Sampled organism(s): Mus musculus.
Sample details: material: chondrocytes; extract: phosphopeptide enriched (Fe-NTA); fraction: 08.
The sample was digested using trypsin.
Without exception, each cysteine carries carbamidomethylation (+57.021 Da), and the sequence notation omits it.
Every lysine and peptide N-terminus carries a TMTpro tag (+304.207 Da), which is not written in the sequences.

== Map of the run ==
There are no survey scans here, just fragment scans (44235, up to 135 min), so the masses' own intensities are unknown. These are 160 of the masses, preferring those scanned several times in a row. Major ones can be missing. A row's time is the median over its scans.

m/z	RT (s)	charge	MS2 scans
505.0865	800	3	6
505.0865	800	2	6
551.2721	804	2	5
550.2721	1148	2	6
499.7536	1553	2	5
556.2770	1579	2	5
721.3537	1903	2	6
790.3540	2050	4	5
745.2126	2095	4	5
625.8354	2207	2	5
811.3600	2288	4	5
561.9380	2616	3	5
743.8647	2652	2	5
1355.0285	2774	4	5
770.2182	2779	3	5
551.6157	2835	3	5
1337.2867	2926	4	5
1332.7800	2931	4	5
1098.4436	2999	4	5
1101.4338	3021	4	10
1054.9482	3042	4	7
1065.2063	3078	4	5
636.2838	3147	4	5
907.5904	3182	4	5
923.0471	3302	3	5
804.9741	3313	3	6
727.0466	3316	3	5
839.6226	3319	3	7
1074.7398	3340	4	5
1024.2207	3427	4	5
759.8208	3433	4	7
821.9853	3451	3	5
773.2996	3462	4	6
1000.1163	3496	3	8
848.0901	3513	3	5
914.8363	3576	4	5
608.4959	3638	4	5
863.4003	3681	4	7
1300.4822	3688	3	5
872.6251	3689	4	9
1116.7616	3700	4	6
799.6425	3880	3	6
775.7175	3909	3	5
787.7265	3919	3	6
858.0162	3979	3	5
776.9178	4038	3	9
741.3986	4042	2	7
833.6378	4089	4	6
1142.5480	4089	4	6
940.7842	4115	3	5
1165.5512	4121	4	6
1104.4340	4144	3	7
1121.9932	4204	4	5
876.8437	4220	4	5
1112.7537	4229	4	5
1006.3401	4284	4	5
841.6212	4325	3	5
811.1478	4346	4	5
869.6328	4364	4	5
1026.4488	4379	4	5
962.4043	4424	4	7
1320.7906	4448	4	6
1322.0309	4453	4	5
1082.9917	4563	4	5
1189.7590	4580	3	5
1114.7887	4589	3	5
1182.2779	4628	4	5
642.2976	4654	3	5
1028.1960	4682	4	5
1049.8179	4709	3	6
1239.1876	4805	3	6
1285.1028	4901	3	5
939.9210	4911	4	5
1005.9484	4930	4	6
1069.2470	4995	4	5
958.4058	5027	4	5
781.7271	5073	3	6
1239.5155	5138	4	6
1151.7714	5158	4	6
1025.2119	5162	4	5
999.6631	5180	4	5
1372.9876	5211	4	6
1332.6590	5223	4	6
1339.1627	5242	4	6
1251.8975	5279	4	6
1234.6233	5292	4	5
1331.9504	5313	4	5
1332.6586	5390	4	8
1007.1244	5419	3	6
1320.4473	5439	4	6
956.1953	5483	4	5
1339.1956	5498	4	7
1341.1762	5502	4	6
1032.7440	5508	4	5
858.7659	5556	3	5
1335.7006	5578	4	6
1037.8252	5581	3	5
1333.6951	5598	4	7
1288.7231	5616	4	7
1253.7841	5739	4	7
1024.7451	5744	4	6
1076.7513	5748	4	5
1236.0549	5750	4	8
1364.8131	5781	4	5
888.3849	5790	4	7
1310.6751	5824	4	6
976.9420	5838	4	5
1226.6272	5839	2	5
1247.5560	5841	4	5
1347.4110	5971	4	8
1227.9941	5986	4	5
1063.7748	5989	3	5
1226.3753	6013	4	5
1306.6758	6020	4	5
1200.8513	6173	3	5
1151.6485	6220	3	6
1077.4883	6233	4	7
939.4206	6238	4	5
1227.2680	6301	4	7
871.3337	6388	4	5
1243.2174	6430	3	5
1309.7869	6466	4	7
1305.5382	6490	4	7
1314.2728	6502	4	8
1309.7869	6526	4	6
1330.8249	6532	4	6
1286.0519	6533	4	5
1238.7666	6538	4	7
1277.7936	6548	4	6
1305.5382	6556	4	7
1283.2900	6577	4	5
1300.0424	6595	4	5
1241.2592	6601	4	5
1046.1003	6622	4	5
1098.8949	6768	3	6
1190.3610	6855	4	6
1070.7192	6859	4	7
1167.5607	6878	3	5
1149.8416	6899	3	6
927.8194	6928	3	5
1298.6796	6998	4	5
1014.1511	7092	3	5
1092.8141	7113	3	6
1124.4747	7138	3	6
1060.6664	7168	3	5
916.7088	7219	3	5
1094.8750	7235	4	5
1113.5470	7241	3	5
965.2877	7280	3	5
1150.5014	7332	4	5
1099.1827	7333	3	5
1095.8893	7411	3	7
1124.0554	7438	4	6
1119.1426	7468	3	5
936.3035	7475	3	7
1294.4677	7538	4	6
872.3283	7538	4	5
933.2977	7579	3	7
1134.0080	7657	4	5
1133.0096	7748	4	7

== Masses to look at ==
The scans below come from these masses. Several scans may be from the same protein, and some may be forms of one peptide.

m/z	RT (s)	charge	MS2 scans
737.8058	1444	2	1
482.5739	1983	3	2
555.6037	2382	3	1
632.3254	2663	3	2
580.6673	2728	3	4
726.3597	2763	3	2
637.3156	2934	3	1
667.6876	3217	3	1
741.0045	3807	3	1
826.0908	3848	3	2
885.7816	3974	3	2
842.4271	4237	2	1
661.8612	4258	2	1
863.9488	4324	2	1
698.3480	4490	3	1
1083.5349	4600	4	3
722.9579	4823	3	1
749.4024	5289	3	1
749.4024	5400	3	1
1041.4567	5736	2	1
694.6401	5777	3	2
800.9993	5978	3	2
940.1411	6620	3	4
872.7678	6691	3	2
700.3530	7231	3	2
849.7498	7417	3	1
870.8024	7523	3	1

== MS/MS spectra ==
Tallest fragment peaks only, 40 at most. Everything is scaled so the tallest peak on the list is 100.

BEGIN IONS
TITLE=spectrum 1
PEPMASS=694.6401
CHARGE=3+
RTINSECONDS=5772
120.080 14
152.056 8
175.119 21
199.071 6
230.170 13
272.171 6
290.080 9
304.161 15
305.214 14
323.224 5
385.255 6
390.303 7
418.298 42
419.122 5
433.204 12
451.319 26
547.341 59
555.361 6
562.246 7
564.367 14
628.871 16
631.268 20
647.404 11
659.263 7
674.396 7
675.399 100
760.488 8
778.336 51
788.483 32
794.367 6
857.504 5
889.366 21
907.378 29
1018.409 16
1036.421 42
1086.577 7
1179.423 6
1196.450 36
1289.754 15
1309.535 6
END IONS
Identified fragments:
  175.119 y1
  304.161 y2
  433.204 y3
  562.246 y4
  418.298 b1
  547.341 b2
  675.399 b3
  788.483 b4
  631.268 y5-H3PO4
  778.336 y6-H3PO4
  907.378 y7-H3PO4
  1036.421 y8-H3PO4
  1196.450 y9-H3PO4
  1309.535 y10-H3PO4
  390.303 a1
  647.404 a3
  760.488 a4
  290.080 int. CE
  419.122 int. CEE
  120.080 imm(F)
  305.214 cleaved tag
Ranking: {"LEQLCEEFS[Phospho]EEER": "99%"}

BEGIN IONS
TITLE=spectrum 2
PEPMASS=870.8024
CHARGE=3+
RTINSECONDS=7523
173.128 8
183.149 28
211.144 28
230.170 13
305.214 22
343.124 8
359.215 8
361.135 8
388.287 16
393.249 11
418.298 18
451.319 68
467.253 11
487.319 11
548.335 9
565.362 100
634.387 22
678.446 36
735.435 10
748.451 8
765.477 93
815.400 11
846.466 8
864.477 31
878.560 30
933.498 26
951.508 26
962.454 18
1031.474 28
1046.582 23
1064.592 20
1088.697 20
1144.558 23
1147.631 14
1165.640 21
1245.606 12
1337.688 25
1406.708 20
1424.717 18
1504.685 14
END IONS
Identified fragments:
  451.319 y1
  565.362 y2
  678.446 y3
  765.477 y4
  878.560 y5
  1088.697 y7
  418.298 b1
  962.454 b5
  548.335 y2-NH3
  748.451 y4-NH3
  487.319 b2-H3PO4
  634.387 b3-H3PO4
  735.435 b4-H3PO4
  815.400 b4-H2O
  864.477 b5-H3PO4
  951.508 b6-H3PO4
  1031.474 b6-H2O
  1064.592 b7-H3PO4
  1144.558 b7-H2O
  1165.640 b8-H3PO4
  1245.606 b8-H2O
  1337.688 b10-H3PO4
  1424.717 b11-H3PO4
  1504.685 b11-H2O
  183.149 int. PL-CO
  211.144 int. PL
  361.135 int. TGDS
  305.214 cleaved tag
Ranking: {"LS[Phospho]FTESLTGDSPLLSLNK": "98%"}

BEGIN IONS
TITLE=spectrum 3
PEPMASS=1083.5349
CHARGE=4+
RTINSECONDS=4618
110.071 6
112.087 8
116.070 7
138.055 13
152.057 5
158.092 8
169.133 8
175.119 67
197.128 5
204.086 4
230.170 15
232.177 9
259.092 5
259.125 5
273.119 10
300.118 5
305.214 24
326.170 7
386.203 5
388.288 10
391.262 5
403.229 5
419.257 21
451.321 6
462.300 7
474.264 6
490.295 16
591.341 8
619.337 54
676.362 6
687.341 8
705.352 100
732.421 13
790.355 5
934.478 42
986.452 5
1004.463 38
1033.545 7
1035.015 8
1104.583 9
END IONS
Identified fragments:
  175.119 y1
  403.229 y3
  474.264 y4
  705.352 y7
  1004.463 y10
  419.257 b1
  490.295 b2
  619.337 b3
  732.421 b4
  934.478 b6
  1033.545 b7
  1104.583 b8
  158.092 y1-NH3
  273.119 y2-NH3
  386.203 y3-NH3
  687.341 y7-H2O
  986.452 y10-H2O
  391.262 a1
  462.300 a2
  591.341 a3
  169.133 int. PV-CO
  197.128 int. PV
  259.092 int. EE
  300.118 int. PSD
  326.170 int. PVE
  112.087 imm(R-NH3)
  305.214 cleaved tag
Ranking: {"NAEISDVAPVEETRELS[Phospho]PEQSTAGKPSDGSSALDR": "50%", "NAEISDVAPVEETRELSPEQS[Phospho]TAGKPSDGSSALDR": "20%", "NAEISDVAPVEETRELSPEQST[Phospho]AGKPSDGSSALDR": "10%", "NAEISDVAPVEET[Phospho]RELSPEQSTAGKPSDGSSALDR": "10%"}
Too few site-determining ions to place the modification firmly.

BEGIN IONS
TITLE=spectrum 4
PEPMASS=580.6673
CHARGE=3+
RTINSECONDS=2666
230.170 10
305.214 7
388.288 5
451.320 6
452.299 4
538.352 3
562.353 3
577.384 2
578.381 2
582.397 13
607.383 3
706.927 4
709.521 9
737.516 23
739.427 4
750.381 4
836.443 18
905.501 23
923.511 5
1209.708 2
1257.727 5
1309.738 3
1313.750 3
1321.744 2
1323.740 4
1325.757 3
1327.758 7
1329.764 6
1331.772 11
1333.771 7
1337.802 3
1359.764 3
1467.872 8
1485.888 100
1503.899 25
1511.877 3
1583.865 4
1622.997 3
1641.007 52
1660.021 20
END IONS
Identified fragments:
  451.320 y1
  538.352 y2
  739.427 y5
  737.516 b1
  607.383 y3-H2O
  905.501 y7-H3PO4
  452.299 b3-H3PO4²⁺
  709.521 a1
  305.214 cleaved tag
Ranking: {"KPS[Phospho]GGSSK": "99%"}

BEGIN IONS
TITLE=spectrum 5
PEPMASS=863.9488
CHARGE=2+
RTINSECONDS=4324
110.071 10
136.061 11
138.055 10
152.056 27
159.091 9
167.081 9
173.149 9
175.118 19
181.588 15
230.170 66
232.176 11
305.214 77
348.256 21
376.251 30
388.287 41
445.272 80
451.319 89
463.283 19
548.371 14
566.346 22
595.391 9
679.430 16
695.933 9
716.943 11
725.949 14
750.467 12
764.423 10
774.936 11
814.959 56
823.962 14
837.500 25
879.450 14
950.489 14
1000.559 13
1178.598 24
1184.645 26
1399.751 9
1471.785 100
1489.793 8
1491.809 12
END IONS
Identified fragments:
  451.319 y1
  566.346 y2
  679.430 y3
  750.467 y4
  837.500 y5
  1000.559 y6
  1184.645 y8
  376.251 b1
  445.272 b2-H3PO4
  879.450 b6-H3PO4
  950.489 b7-H3PO4
  1178.598 b9-H3PO4
  348.256 a1
  814.959 parent-H3PO4²⁺
  305.214 cleaved tag
Ranking: {"AS[Phospho]PSYSALDK": "90%", "ASPS[Phospho]YSALDK": "10%"}
Too few site-determining ions to place the modification firmly.

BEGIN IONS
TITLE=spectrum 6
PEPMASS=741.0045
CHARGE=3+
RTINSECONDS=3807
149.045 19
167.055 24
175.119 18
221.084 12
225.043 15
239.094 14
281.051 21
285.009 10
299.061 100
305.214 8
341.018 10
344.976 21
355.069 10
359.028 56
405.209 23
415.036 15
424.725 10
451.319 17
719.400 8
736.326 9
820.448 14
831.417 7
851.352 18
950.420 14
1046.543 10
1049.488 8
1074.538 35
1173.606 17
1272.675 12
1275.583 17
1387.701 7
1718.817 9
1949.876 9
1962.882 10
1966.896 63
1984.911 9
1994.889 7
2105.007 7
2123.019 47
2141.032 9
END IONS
Identified fragments:
  175.119 y1
  405.209 y3
  719.400 b3
  424.725 b4²⁺
  1074.538 b6
  1173.606 b7
  1272.675 b8
  1387.701 b9
  736.326 y6-H3PO4
  851.352 y7-H3PO4
  950.420 y8-H3PO4
  1049.488 y9-H3PO4
  1275.583 y11-H3PO4
  831.417 b4-NH3
  1718.817 b12-H3PO4
  1046.543 a6
  305.214 cleaved tag
Ranking: {"REEEPEVVDS[Phospho]FDTER": "99%"}

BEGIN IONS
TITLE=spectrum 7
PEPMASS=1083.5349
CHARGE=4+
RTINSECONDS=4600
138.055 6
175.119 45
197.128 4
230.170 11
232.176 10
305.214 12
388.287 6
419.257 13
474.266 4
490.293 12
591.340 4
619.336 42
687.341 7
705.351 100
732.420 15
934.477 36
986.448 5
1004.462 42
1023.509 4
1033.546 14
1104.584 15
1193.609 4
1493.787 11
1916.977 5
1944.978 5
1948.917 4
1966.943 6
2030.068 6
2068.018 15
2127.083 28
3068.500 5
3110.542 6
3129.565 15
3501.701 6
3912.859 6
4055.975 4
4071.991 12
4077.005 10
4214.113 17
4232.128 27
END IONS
Identified fragments:
  175.119 y1
  474.266 y4
  705.351 y7
  1004.462 y10
  1493.787 y12
  3912.859 y34
  419.257 b1
  490.293 b2
  619.336 b3
  732.420 b4
  934.477 b6
  1033.546 b7
  1104.584 b8
  1944.978 b15
  687.341 y7-H2O
  986.448 y10-H2O
  3129.565 y27-H3PO4
  3501.701 y31-H3PO4
  2127.083 b17-H3PO4
  591.340 a3
  1916.977 a15
  197.128 int. PV
  305.214 cleaved tag
Ranking: {"NAEISDVAPVEETRELS[Phospho]PEQSTAGKPSDGSSALDR": "75%", "NAEISDVAPVEETRELSPEQS[Phospho]TAGKPSDGSSALDR": "10%"}
Too few site-determining ions to place the modification firmly.

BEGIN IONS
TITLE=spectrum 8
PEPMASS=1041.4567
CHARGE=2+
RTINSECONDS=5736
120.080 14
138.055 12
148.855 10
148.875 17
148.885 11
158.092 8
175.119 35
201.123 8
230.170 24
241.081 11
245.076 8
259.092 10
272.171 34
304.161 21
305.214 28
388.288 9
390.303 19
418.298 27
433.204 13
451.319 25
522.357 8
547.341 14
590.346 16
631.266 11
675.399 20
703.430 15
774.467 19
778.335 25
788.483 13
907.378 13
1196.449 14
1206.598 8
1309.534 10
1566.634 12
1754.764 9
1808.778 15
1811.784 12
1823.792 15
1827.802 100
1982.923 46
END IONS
Same neutral mass as scan 1, in a different charge state. Recurring here: scan 1's b1, b2, b3, b4, y1, y2 and y3.
Identified fragments:
  175.119 y1
  304.161 y2
  433.204 y3
  418.298 b1
  547.341 b2
  675.399 b3
  788.483 b4
  1206.598 b7
  158.092 y1-NH3
  631.266 y5-H3PO4
  778.335 y6-H3PO4
  907.378 y7-H3PO4
  1196.449 y9-H3PO4
  1309.534 y10-H3PO4
  1566.634 y12-H3PO4
  390.303 a1
  120.080 imm(F)
  305.214 cleaved tag
Ranking: {"LEQLCEEFS[Phospho]EEER": "99%"}

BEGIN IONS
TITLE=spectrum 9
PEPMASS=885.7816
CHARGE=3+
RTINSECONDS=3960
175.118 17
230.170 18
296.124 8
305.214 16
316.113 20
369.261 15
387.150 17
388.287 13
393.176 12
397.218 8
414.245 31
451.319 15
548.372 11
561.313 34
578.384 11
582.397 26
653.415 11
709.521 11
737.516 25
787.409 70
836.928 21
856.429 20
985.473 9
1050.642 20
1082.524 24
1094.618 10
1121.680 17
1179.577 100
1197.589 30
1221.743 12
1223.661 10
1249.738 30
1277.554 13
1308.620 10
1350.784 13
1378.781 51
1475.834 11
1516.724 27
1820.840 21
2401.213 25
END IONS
Identified fragments:
  175.118 y1
  414.245 y4
  561.313 y5
  787.409 y7
  1277.554 y11
  737.516 b1
  369.261 b1²⁺
  1050.642 b4
  1121.680 b5
  1249.738 b6
  1378.781 b7
  1475.834 b8
  397.218 y4-NH3
  856.429 y8-H3PO4
  985.473 y9-H3PO4
  1082.524 y10-H3PO4
  1179.577 y11-H3PO4
  1308.620 y12-H3PO4
  1820.840 y17-H3PO4
  709.521 a1
  1221.743 a6
  1350.784 a7
  305.214 cleaved tag
Ranking: {"KPSEAQEPPES[Phospho]PEFPAAR": "99%"}

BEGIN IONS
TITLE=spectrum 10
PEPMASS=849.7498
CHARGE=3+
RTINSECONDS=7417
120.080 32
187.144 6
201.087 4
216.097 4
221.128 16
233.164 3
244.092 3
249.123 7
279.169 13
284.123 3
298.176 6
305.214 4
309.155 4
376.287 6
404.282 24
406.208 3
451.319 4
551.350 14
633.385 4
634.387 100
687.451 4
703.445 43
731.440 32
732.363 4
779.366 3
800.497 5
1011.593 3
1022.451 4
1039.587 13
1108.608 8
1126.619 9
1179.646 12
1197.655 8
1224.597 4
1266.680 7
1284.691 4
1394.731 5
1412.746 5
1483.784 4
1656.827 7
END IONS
Identified fragments:
  279.169 y2
  404.282 b1
  551.350 b2
  732.363 b3
  1224.597 b8
  634.387 b3-H3PO4
  731.440 b4-H3PO4
  1039.587 b7-H3PO4
  1126.619 b8-H3PO4
  1197.655 b9-H3PO4
  1284.691 b10-H3PO4
  1412.746 b11-H3PO4
  1483.784 b12-H3PO4
  376.287 a1
  201.087 int. AE
  216.097 int. SQ
  221.128 int. TF-CO
  244.092 int. AGD
  249.123 int. TF
  309.155 int. PPN
  406.208 int. PPPN
  120.080 imm(F)
  305.214 cleaved tag
Ranking: {"VFT[Phospho]PPPNSASQAGDAETLTFI": "99%"}

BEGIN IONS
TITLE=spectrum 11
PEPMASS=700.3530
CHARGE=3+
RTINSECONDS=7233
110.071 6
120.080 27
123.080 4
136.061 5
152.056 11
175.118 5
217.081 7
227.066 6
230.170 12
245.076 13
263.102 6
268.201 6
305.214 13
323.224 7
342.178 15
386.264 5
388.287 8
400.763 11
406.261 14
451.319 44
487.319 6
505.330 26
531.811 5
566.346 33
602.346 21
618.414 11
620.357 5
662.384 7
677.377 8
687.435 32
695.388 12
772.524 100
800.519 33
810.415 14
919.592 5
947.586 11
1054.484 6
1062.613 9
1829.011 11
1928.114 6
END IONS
Identified fragments:
  451.319 y1
  566.346 y2
  695.388 y3
  810.415 y4
  1054.484 y6
  406.261 b1
  505.330 b2
  618.414 b3
  677.377 y3-H2O
  487.319 b2-H2O
  687.435 b4-H3PO4
  800.519 b5-H3PO4
  947.586 b6-H3PO4
  1062.613 b7-H3PO4
  217.081 int. DE-CO
  227.066 int. DE-H2O
  245.076 int. DE
  263.102 int. FD
  120.080 imm(F)
  305.214 cleaved tag
Ranking: {"TVLS[Phospho]LFDEDEDK": "99%"}

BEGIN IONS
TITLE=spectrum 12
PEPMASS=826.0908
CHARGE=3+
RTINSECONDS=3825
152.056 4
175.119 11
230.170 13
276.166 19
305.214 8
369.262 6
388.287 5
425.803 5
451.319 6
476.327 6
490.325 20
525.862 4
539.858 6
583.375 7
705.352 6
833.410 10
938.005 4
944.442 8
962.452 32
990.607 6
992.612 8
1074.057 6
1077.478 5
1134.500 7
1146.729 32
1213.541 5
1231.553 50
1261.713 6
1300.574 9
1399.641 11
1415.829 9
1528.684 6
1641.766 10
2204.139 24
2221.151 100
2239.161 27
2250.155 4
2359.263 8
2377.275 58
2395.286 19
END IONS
Identified fragments:
  175.119 y1
  276.166 y2
  705.352 y6
  833.410 y7
  962.452 y8
  1077.478 y9
  1134.500 y10
  1231.553 y11
  369.262 b1²⁺
  425.803 b2²⁺
  490.325 b3²⁺
  539.858 b4²⁺
  944.442 y8-H2O
  1213.541 y11-H2O
  1300.574 y12-H3PO4
  1399.641 y13-H3PO4
  1528.684 y14-H3PO4
  1641.766 y15-H3PO4
  938.005 b12-H3PO4²⁺
  305.214 cleaved tag
Ranking: {"KLEVS[Phospho]PGDEQSNVETR": "99%"}

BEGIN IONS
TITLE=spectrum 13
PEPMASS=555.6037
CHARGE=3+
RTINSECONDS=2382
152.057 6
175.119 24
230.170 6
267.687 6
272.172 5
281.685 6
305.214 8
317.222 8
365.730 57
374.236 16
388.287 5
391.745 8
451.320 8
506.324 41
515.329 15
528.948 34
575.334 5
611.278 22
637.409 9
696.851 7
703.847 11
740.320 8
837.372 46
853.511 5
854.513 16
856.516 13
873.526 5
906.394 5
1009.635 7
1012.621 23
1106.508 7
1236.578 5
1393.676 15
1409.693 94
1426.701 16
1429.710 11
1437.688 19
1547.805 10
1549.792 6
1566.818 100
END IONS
Identified fragments:
  175.119 y1
  611.278 y5
  740.320 y6
  837.372 y7
  281.685 b2²⁺
  906.394 y8-H3PO4
  1106.508 y10-H3PO4
  365.730 b4-H3PO4²⁺
  696.851 b10-H3PO4²⁺
  305.214 cleaved tag
Ranking: {"RTVS[Phospho]PEGYSER": "99%"}

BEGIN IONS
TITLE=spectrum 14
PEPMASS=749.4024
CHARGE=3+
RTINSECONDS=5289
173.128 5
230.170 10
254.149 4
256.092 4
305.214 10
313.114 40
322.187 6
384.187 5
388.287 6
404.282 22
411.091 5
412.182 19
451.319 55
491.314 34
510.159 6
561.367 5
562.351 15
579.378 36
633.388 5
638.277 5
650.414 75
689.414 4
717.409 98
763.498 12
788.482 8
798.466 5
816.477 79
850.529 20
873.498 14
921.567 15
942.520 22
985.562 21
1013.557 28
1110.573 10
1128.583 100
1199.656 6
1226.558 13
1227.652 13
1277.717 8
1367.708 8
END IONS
Identified fragments:
  451.319 y1
  579.378 y2
  650.414 y3
  763.498 y4
  850.529 y5
  921.567 y6
  404.282 b1
  491.314 b2
  717.409 b4
  816.477 b5
  873.498 b6
  1226.558 b9
  561.367 y2-H2O
  562.351 y2-NH3
  633.388 y3-NH3
  798.466 b5-H2O
  942.520 b7-H3PO4
  1013.557 b8-H3PO4
  1128.583 b9-H3PO4
  1227.652 b10-H3PO4
  689.414 a4
  788.482 a5
  411.091 int. GS[Phospho]AD
  305.214 cleaved tag
Ranking: {"VSPEVGS[Phospho]ADVASIAQK": "99%"}

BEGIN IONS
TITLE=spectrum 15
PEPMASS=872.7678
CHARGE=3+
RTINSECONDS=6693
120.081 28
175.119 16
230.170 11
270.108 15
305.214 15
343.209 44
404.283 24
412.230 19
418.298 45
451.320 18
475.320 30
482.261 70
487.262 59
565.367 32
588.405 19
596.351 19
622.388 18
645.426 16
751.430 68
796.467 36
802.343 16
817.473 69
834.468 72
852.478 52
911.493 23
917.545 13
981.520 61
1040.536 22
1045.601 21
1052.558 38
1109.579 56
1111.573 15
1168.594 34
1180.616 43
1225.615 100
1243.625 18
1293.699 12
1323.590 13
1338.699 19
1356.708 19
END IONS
Identified fragments:
  175.119 y1
  343.209 y3
  1323.590 y13
  418.298 b1
  565.367 b2
  622.388 b3
  751.430 b4
  852.478 b5
  981.520 b6
  1052.558 b7
  1109.579 b8
  1180.616 b9
  1293.699 b10
  412.230 y4-H3PO4
  596.351 y6-H3PO4
  796.467 y8-H3PO4
  911.493 y9-H3PO4
  1040.536 y10-H3PO4
  1111.573 y11-H3PO4
  1168.594 y12-H3PO4
  1225.615 y13-H3PO4
  1338.699 y14-H3PO4
  834.468 b5-H2O
  120.081 imm(F)
  305.214 cleaved tag
Ranking: {"IFGETEAGALGGAEDSLLAS[Phospho]PAR": "99%"}

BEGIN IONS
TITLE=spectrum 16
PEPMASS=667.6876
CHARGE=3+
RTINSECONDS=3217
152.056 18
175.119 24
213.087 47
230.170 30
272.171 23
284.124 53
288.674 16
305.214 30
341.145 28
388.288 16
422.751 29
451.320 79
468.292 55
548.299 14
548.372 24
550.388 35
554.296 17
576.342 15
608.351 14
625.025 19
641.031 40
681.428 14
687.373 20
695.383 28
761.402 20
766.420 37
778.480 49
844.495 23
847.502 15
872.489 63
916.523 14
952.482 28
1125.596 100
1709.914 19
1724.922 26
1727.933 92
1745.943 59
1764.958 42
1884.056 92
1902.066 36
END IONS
Identified fragments:
  451.320 y1
  550.388 y2
  681.428 y3
  778.480 y4
  576.342 b2
  288.674 b2²⁺
  872.489 b5
  847.502 y5-H3PO4
  687.373 b3-NH3
  1125.596 b8-H3PO4
  844.495 a5
  341.145 int. DQP
  305.214 cleaved tag
Ranking: {"RDQPAPSS[Phospho]PMVK": "85%", "RDQPAPS[Phospho]SPMVK": "10%"}
Too few site-determining ions to place the modification firmly.

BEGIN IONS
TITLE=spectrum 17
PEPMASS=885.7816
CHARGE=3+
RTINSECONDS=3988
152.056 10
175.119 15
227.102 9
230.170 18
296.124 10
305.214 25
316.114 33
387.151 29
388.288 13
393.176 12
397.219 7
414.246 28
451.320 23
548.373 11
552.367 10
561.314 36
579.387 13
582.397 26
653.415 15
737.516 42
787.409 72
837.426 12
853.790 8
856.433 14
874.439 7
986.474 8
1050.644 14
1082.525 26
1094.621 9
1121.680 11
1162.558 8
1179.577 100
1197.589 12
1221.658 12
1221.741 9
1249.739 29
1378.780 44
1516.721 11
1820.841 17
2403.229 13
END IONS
Same precursor as scan 9 and at about the same time. Recurring here: scan 9's b4, b5, b6, b7, y1, y4, y5 and y7.
Identified fragments:
  175.119 y1
  414.246 y4
  561.314 y5
  787.409 y7
  737.516 b1
  1050.644 b4
  1121.680 b5
  1249.739 b6
  1378.780 b7
  397.219 y4-NH3
  856.433 y8-H3PO4
  1082.525 y10-H3PO4
  1179.577 y11-H3PO4
  1820.841 y17-H3PO4
  1221.741 a6
  227.102 int. EP
  305.214 cleaved tag
Ranking: {"KPSEAQEPPES[Phospho]PEFPAAR": "99%"}

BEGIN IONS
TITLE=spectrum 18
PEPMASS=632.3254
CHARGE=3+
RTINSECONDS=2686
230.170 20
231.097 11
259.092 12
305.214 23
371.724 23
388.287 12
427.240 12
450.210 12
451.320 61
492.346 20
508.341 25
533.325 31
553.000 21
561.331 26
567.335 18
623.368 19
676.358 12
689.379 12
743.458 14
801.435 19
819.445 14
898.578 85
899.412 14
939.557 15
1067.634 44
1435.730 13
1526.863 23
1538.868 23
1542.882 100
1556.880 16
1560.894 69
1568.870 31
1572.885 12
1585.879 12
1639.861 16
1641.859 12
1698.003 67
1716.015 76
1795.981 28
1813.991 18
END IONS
Identified fragments: none made
Ranking: unidentified

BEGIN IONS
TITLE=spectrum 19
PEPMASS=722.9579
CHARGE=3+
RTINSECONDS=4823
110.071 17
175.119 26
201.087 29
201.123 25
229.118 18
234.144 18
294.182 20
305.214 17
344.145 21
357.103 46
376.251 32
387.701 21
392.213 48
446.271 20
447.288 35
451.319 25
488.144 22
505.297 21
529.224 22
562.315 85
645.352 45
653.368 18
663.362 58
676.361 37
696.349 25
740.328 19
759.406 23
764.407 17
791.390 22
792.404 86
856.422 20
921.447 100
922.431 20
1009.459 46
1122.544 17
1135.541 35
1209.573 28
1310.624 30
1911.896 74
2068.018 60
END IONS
Identified fragments:
  376.251 b1
  447.288 b2
  562.315 b3
  663.362 b4
  792.404 b5
  921.447 b6
  1135.541 b8
  201.087 y2-H2O
  645.352 b4-H2O
  764.407 a5
  344.145 int. EVD
  305.214 cleaved tag
Ranking: {"AADTEEVDIDMDS[Phospho]GDEA": "90%"}

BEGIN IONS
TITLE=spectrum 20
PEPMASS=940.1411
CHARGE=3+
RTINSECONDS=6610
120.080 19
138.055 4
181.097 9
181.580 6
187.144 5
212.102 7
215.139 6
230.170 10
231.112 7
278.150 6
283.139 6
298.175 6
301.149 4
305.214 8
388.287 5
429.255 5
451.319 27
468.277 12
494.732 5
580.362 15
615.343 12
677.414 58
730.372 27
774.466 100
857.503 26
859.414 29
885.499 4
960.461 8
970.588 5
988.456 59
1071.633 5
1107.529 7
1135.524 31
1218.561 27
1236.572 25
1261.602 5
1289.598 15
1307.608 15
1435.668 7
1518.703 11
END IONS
Identified fragments:
  451.319 y1
  580.362 y2
  677.414 y3
  774.466 y4
  468.277 b1
  615.343 b2
  730.372 b3
  859.414 b4
  988.456 b5
  1135.524 b6
  1236.572 b7
  1307.608 b8
  1435.668 b9
  857.503 y5-H3PO4
  429.255 y5-H3PO4²⁺
  970.588 y6-H3PO4
  1071.633 y7-H3PO4
  1218.561 b7-H2O
  1289.598 b8-H2O
  1518.703 b10-H2O
  960.461 a5
  1107.529 a6
  187.144 int. TI-CO
  215.139 int. TI
  283.139 int. TAQ-H2O
  301.149 int. TAQ
  120.080 imm(F)
  305.214 cleaved tag
Ranking: {"YFDEEFTAQTITIT[Phospho]PPEK": "99%"}

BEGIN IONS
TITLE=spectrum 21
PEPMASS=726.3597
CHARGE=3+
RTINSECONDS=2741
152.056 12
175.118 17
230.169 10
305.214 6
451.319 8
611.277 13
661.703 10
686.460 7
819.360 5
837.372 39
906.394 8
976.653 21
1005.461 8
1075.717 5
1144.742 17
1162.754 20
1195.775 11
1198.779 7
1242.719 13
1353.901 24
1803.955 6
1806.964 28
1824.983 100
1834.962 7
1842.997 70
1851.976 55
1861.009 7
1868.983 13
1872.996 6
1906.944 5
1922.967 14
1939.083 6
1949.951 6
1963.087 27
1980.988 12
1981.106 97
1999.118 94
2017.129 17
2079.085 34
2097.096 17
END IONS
Against scan 13, this peptide measures about 512.27 Da heavier. Shared peaks include that scan's y1, y5 and y7.
Identified fragments:
  175.118 y1
  611.277 y5
  837.372 y7
  819.360 y7-H2O
  906.394 y8-H3PO4
  1005.461 y9-H3PO4
  976.653 b3-H3PO4
  1075.717 b4-H3PO4
  1242.719 b5-H3PO4
  305.214 cleaved tag
Ranking: {"KRT[Phospho]VS[Phospho]PEGYSER": "90%"}

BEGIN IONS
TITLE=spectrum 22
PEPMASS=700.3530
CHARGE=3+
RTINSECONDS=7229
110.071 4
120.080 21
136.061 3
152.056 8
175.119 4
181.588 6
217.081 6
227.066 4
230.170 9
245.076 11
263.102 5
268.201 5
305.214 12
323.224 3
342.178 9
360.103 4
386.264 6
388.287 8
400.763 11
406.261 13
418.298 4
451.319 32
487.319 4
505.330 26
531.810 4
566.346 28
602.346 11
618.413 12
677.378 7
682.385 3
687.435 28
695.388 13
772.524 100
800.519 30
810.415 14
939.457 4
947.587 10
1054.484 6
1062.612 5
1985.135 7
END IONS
Same precursor as scan 11 and at about the same time. The peaks in common include that scan's b1, b2, b3, y1, y2, y3, y4 and y6.
Identified fragments:
  451.319 y1
  566.346 y2
  695.388 y3
  810.415 y4
  939.457 y5
  1054.484 y6
  406.261 b1
  505.330 b2
  618.413 b3
  677.378 y3-H2O
  487.319 b2-H2O
  687.435 b4-H3PO4
  800.519 b5-H3PO4
  947.587 b6-H3PO4
  1062.612 b7-H3PO4
  217.081 int. DE-CO
  227.066 int. DE-H2O
  245.076 int. DE
  263.102 int. FD
  360.103 int. DED
  120.080 imm(F)
  305.214 cleaved tag
Ranking: {"TVLS[Phospho]LFDEDEDK": "99%"}

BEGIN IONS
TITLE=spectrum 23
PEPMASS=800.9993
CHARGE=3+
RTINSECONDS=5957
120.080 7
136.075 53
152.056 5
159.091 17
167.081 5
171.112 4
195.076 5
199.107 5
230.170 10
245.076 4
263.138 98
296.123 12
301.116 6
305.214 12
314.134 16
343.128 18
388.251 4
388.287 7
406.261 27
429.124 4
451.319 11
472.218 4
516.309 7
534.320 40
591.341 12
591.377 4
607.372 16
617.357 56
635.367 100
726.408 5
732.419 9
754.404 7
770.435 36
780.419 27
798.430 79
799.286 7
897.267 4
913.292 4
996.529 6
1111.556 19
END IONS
Identified fragments:
  263.138 y2
  406.261 b1
  534.320 b2
  635.367 b3
  798.430 b4
  996.529 b6
  1111.556 b7
  516.309 b2-H2O
  617.357 b3-H2O
  780.419 b4-H2O
  607.372 a3
  770.435 a4
  171.112 int. PT-CO
  199.107 int. PT
  245.076 int. DE
  296.123 int. PTD-H2O
  314.134 int. PTD
  120.080 imm(F)
  136.075 imm(Y)
  159.091 imm(W)
  305.214 cleaved tag
Ranking: {"TQTYPTDWSDDES[Phospho]NNPF": "50%", "TQTYPTDWS[Phospho]DDESNNPF": "40%"}
Too few site-determining ions to place the modification firmly.

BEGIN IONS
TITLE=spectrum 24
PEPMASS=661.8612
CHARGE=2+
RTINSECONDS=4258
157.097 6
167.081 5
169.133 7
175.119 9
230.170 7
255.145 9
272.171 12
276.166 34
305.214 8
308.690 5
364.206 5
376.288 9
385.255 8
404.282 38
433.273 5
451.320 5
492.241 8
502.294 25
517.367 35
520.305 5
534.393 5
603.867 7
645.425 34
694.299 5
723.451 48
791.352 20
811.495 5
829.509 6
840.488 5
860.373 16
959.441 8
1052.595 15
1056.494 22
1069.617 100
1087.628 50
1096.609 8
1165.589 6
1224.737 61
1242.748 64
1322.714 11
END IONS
Identified fragments:
  175.119 y1
  272.171 y2
  385.255 y3
  723.451 y6
  433.273 b1
  255.145 y2-NH3
  502.294 b2-H3PO4
  840.488 b5-H3PO4
  1322.714 parent
  305.214 cleaved tag
Ranking: {"QS[Phospho]PQLLPR": "99%"}

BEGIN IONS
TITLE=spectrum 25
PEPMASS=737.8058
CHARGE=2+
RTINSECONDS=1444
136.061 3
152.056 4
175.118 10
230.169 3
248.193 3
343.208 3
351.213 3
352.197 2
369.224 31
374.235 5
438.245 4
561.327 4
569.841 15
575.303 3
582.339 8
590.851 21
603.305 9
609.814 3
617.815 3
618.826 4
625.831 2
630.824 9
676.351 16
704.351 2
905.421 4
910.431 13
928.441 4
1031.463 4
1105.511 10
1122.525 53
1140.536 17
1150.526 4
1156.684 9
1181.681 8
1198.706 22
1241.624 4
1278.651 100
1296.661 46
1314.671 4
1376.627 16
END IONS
Identified fragments:
  175.118 y1
  369.224 y3
  351.213 y3-H2O
  352.197 y3-NH3
  438.245 y4-H3PO4
  575.303 y5-H3PO4
  676.351 y6-H3PO4
  905.421 y9-H3PO4
  603.305 b4-H3PO4
  704.351 b5-H3PO4
Ranking: {"S[Phospho]GGDTHS[Phospho]PPR": "99%"}

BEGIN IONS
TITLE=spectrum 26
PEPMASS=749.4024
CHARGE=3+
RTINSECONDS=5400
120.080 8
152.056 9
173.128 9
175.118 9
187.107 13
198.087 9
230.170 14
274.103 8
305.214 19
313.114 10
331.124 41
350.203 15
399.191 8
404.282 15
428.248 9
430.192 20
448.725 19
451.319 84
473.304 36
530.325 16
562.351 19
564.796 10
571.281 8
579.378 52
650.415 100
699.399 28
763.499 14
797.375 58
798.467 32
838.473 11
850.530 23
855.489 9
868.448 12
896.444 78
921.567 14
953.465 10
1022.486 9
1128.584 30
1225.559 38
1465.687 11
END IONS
The same precursor as scan 14, but 2 min later. A modification may sit on another residue here, which would move the fragments between the two sites. Shared peaks include scan 14's b1, y1, y2, y3, y4, y5 and y6.
Identified fragments:
  451.319 y1
  579.378 y2
  650.415 y3
  763.499 y4
  850.530 y5
  921.567 y6
  404.282 b1
  571.281 b2
  797.375 b4
  896.444 b5
  953.465 b6
  562.351 y2-NH3
  473.304 b2-H3PO4
  699.399 b4-H3PO4
  798.467 b5-H3PO4
  855.489 b6-H3PO4
  1022.486 b7-H2O
  1128.584 b9-H3PO4
  1465.687 b12-H2O
  868.448 a5
  274.103 int. SAD
  331.124 int. GSAD
  305.214 cleaved tag
Ranking: {"VS[Phospho]PEVGSADVASIAQK": "99%"}

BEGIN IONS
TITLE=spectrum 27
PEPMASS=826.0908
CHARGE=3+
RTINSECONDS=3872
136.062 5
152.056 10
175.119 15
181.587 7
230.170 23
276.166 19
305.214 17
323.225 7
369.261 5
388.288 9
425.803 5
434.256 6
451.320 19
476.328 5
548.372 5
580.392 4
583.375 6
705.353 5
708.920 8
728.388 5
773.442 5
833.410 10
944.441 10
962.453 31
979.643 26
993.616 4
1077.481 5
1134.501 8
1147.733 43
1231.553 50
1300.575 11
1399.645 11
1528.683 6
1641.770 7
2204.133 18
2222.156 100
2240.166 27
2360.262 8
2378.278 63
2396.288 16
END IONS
Same precursor as scan 12. Shared peaks include that scan's y1, y2, y6, y7, y8, y9, y10 and y11.
Identified fragments:
  175.119 y1
  276.166 y2
  705.353 y6
  833.410 y7
  962.453 y8
  1077.481 y9
  1134.501 y10
  1231.553 y11
  369.261 b1²⁺
  425.803 b2²⁺
  979.643 b3
  944.441 y8-H2O
  1300.575 y12-H3PO4
  1399.645 y13-H3PO4
  1528.683 y14-H3PO4
  1641.770 y15-H3PO4
  1147.733 b5-H3PO4
  708.920 b8-H3PO4²⁺
  773.442 b9-H3PO4²⁺
  305.214 cleaved tag
Ranking: {"KLEVS[Phospho]PGDEQSNVETR": "99%"}

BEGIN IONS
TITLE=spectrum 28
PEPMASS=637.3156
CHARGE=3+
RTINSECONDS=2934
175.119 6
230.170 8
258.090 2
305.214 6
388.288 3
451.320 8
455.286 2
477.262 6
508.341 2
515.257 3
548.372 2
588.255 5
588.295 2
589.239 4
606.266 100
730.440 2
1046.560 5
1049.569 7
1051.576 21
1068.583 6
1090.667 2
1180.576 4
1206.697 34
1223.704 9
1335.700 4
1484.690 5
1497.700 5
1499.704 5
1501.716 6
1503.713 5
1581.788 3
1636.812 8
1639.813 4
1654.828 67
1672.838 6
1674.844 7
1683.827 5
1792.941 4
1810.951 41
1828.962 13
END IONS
Identified fragments:
  175.119 y1
  606.266 y5
  477.262 b2
  455.286 b3²⁺
  588.255 y5-H2O
  589.239 y5-NH3
  1335.700 y9-H3PO4
  1206.697 b6-H3PO4
  305.214 cleaved tag
Ranking: {"GDKLS[Phospho]DPCSSR": "90%"}

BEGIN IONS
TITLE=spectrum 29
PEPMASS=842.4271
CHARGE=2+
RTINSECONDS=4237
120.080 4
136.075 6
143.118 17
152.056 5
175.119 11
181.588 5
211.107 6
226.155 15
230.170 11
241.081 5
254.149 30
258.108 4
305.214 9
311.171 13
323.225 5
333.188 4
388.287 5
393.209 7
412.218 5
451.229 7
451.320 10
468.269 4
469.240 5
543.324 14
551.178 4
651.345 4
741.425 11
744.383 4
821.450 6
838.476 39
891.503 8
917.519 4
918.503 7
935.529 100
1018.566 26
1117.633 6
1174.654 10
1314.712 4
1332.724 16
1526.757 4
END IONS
Identified fragments: none made
Ranking: no peptide assigned

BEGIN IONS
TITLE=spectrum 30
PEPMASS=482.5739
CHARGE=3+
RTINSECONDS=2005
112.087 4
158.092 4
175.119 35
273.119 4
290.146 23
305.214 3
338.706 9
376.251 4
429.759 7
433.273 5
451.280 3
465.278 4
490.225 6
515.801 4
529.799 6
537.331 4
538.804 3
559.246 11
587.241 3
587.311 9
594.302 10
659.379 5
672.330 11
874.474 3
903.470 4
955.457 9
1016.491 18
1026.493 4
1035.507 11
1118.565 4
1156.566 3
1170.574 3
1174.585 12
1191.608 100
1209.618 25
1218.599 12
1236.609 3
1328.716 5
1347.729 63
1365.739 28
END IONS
Identified fragments:
  175.119 y1
  290.146 y2
  490.225 y4
  376.251 b1
  433.273 b2
  338.706 b4²⁺
  1156.566 b8
  158.092 y1-NH3
  273.119 y2-NH3
  559.246 y5-H3PO4
  672.330 y6-H3PO4
  659.379 b4-NH3
  429.759 b6-H3PO4²⁺
  465.278 b7-H3PO4²⁺
  529.799 b8-H3PO4²⁺
  587.311 b9-H3PO4²⁺
  112.087 imm(R-NH3)
  305.214 cleaved tag
Ranking: {"AGSRLS[Phospho]AEDR": "99%"}

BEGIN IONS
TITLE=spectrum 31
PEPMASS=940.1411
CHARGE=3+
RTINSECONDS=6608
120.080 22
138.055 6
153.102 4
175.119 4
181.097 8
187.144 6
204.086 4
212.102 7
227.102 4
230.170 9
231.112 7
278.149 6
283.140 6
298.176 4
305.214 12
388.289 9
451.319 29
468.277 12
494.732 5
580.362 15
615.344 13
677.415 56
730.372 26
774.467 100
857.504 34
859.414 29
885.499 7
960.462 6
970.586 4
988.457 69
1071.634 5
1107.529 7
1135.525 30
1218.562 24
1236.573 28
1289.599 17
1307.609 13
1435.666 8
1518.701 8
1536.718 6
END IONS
The same precursor as scan 20 and at about the same time. Shared peaks include that scan's b6, b7, b8, b9, y1, y2, y3 and y4.
Identified fragments:
  451.319 y1
  580.362 y2
  677.415 y3
  774.467 y4
  468.277 b1
  615.344 b2
  730.372 b3
  859.414 b4
  988.457 b5
  1135.525 b6
  1236.573 b7
  1307.609 b8
  1435.666 b9
  1536.718 b10
  857.504 y5-H3PO4
  970.586 y6-H3PO4
  1071.634 y7-H3PO4
  1218.562 b7-H2O
  1289.599 b8-H2O
  1518.701 b10-H2O
  960.462 a5
  1107.529 a6
  227.102 int. PE
  120.080 imm(F)
  305.214 cleaved tag
Ranking: {"YFDEEFTAQTITIT[Phospho]PPEK": "98%"}

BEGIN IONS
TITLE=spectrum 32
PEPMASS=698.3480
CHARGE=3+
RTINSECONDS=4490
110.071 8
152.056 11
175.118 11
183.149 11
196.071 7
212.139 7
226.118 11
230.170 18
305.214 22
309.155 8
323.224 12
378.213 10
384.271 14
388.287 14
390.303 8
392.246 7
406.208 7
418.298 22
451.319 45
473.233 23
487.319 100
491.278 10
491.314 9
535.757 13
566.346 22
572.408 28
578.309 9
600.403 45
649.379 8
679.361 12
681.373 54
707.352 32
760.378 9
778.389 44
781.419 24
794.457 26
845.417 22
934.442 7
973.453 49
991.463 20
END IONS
Identified fragments:
  451.319 y1
  566.346 y2
  681.373 y3
  794.457 y4
  491.278 b2
  578.309 b3
  707.352 b4
  778.389 b5
  760.378 b5-H2O
  934.442 b7-H3PO4
  991.463 b8-H3PO4
  679.361 a4
  305.214 cleaved tag
Ranking: {"ADSEASS[Phospho]GPLLDDK": "70%", "ADSEAS[Phospho]SGPLLDDK": "30%"}
Too few site-determining ions to place the modification firmly.

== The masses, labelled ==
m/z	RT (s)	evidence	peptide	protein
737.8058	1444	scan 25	S[Phospho]GGDTHS[Phospho]PPR	Srgap3
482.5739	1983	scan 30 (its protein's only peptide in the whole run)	AGSRLS[Phospho]AEDR	Stx12 (rests on one peptide)
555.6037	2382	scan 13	RTVS[Phospho]PEGYSER	Nktr
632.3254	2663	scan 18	unknown	-
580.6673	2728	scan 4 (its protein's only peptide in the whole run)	KPS[Phospho]GGSSK	Gtf2f1 (rests on one peptide)
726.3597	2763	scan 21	KRT[Phospho]VS[Phospho]PEGYSER	Nktr
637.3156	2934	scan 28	GDKLS[Phospho]DPCSSR	Nktr
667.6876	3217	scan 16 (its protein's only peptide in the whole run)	RDQPAPSS[Phospho]PMVK (site uncertain)	Chtf18 (rests on one peptide)
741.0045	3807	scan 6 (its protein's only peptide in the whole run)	REEEPEVVDS[Phospho]FDTER	Mrpl55 (rests on one peptide)
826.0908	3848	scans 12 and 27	KLEVS[Phospho]PGDEQSNVETR	Gnl3
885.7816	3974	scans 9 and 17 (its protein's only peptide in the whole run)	KPSEAQEPPES[Phospho]PEFPAAR	Rtl3 (rests on one peptide)
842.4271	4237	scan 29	unknown	-
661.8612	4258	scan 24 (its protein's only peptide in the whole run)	QS[Phospho]PQLLPR	Mtx3 (rests on one peptide)
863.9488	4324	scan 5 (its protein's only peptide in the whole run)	AS[Phospho]PSYSALDK (site uncertain)	Hoxc10 (rests on one peptide)
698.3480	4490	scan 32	ADSEASS[Phospho]GPLLDDK (site uncertain)	Srgap3
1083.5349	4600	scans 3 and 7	NAEISDVAPVEETRELS[Phospho]PEQSTAGKPSDGSSALDR (site uncertain)	Gnl3
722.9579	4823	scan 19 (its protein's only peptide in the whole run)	AADTEEVDIDMDS[Phospho]GDEA	Mbd2 (rests on one peptide)
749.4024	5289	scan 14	VSPEVGS[Phospho]ADVASIAQK	Washc2
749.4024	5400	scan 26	VS[Phospho]PEVGSADVASIAQK	Washc2
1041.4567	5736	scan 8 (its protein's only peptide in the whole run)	LEQLCEEFS[Phospho]EEER	Ggnbp2 (rests on one peptide)
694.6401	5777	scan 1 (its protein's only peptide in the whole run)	LEQLCEEFS[Phospho]EEER	Ggnbp2 (rests on one peptide)
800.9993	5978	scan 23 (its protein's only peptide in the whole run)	TQTYPTDWSDDES[Phospho]NNPF (site uncertain)	Pacsin2 (rests on one peptide)
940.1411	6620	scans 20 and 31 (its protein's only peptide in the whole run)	YFDEEFTAQTITIT[Phospho]PPEK	Akt3 (rests on one peptide)
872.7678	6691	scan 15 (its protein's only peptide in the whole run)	IFGETEAGALGGAEDSLLAS[Phospho]PAR	Nkx3-2 (rests on one peptide)
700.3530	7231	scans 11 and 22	TVLS[Phospho]LFDEDEDK	Washc2
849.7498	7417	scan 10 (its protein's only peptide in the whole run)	VFT[Phospho]PPPNSASQAGDAETLTFI	Ift46 (rests on one peptide)
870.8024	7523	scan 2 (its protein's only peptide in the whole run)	LS[Phospho]FTESLTGDSPLLSLNK	Nfkb1 (rests on one peptide)

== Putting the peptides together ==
- Scans 3, 7, 12 and 27: 2 peptides of Guanine nucleotide-binding protein-like 3 (Gnl3, Q8CI11). These scans cover residues 91-106 and 489-523 of its 538 residues.
- Scans 11, 14, 22 and 26: 2 peptides of WASH complex subunit 2 (Washc2, Q6PGL7). These scans cover residues 746-761 and 795-806 of its 1334 residues.
- Scans 13, 21 and 28: 3 peptides of NK-tumor recognition protein (Nktr, P30415). These scans cover residues 251-262 and 386-396 of its 1453 residues.
- Scans 25 and 32: 2 peptides of SLIT-ROBO Rho GTPase-activating protein 3 (Srgap3, Q812A2). These scans cover residues 815-828 and 868-877 of its 1099 residues.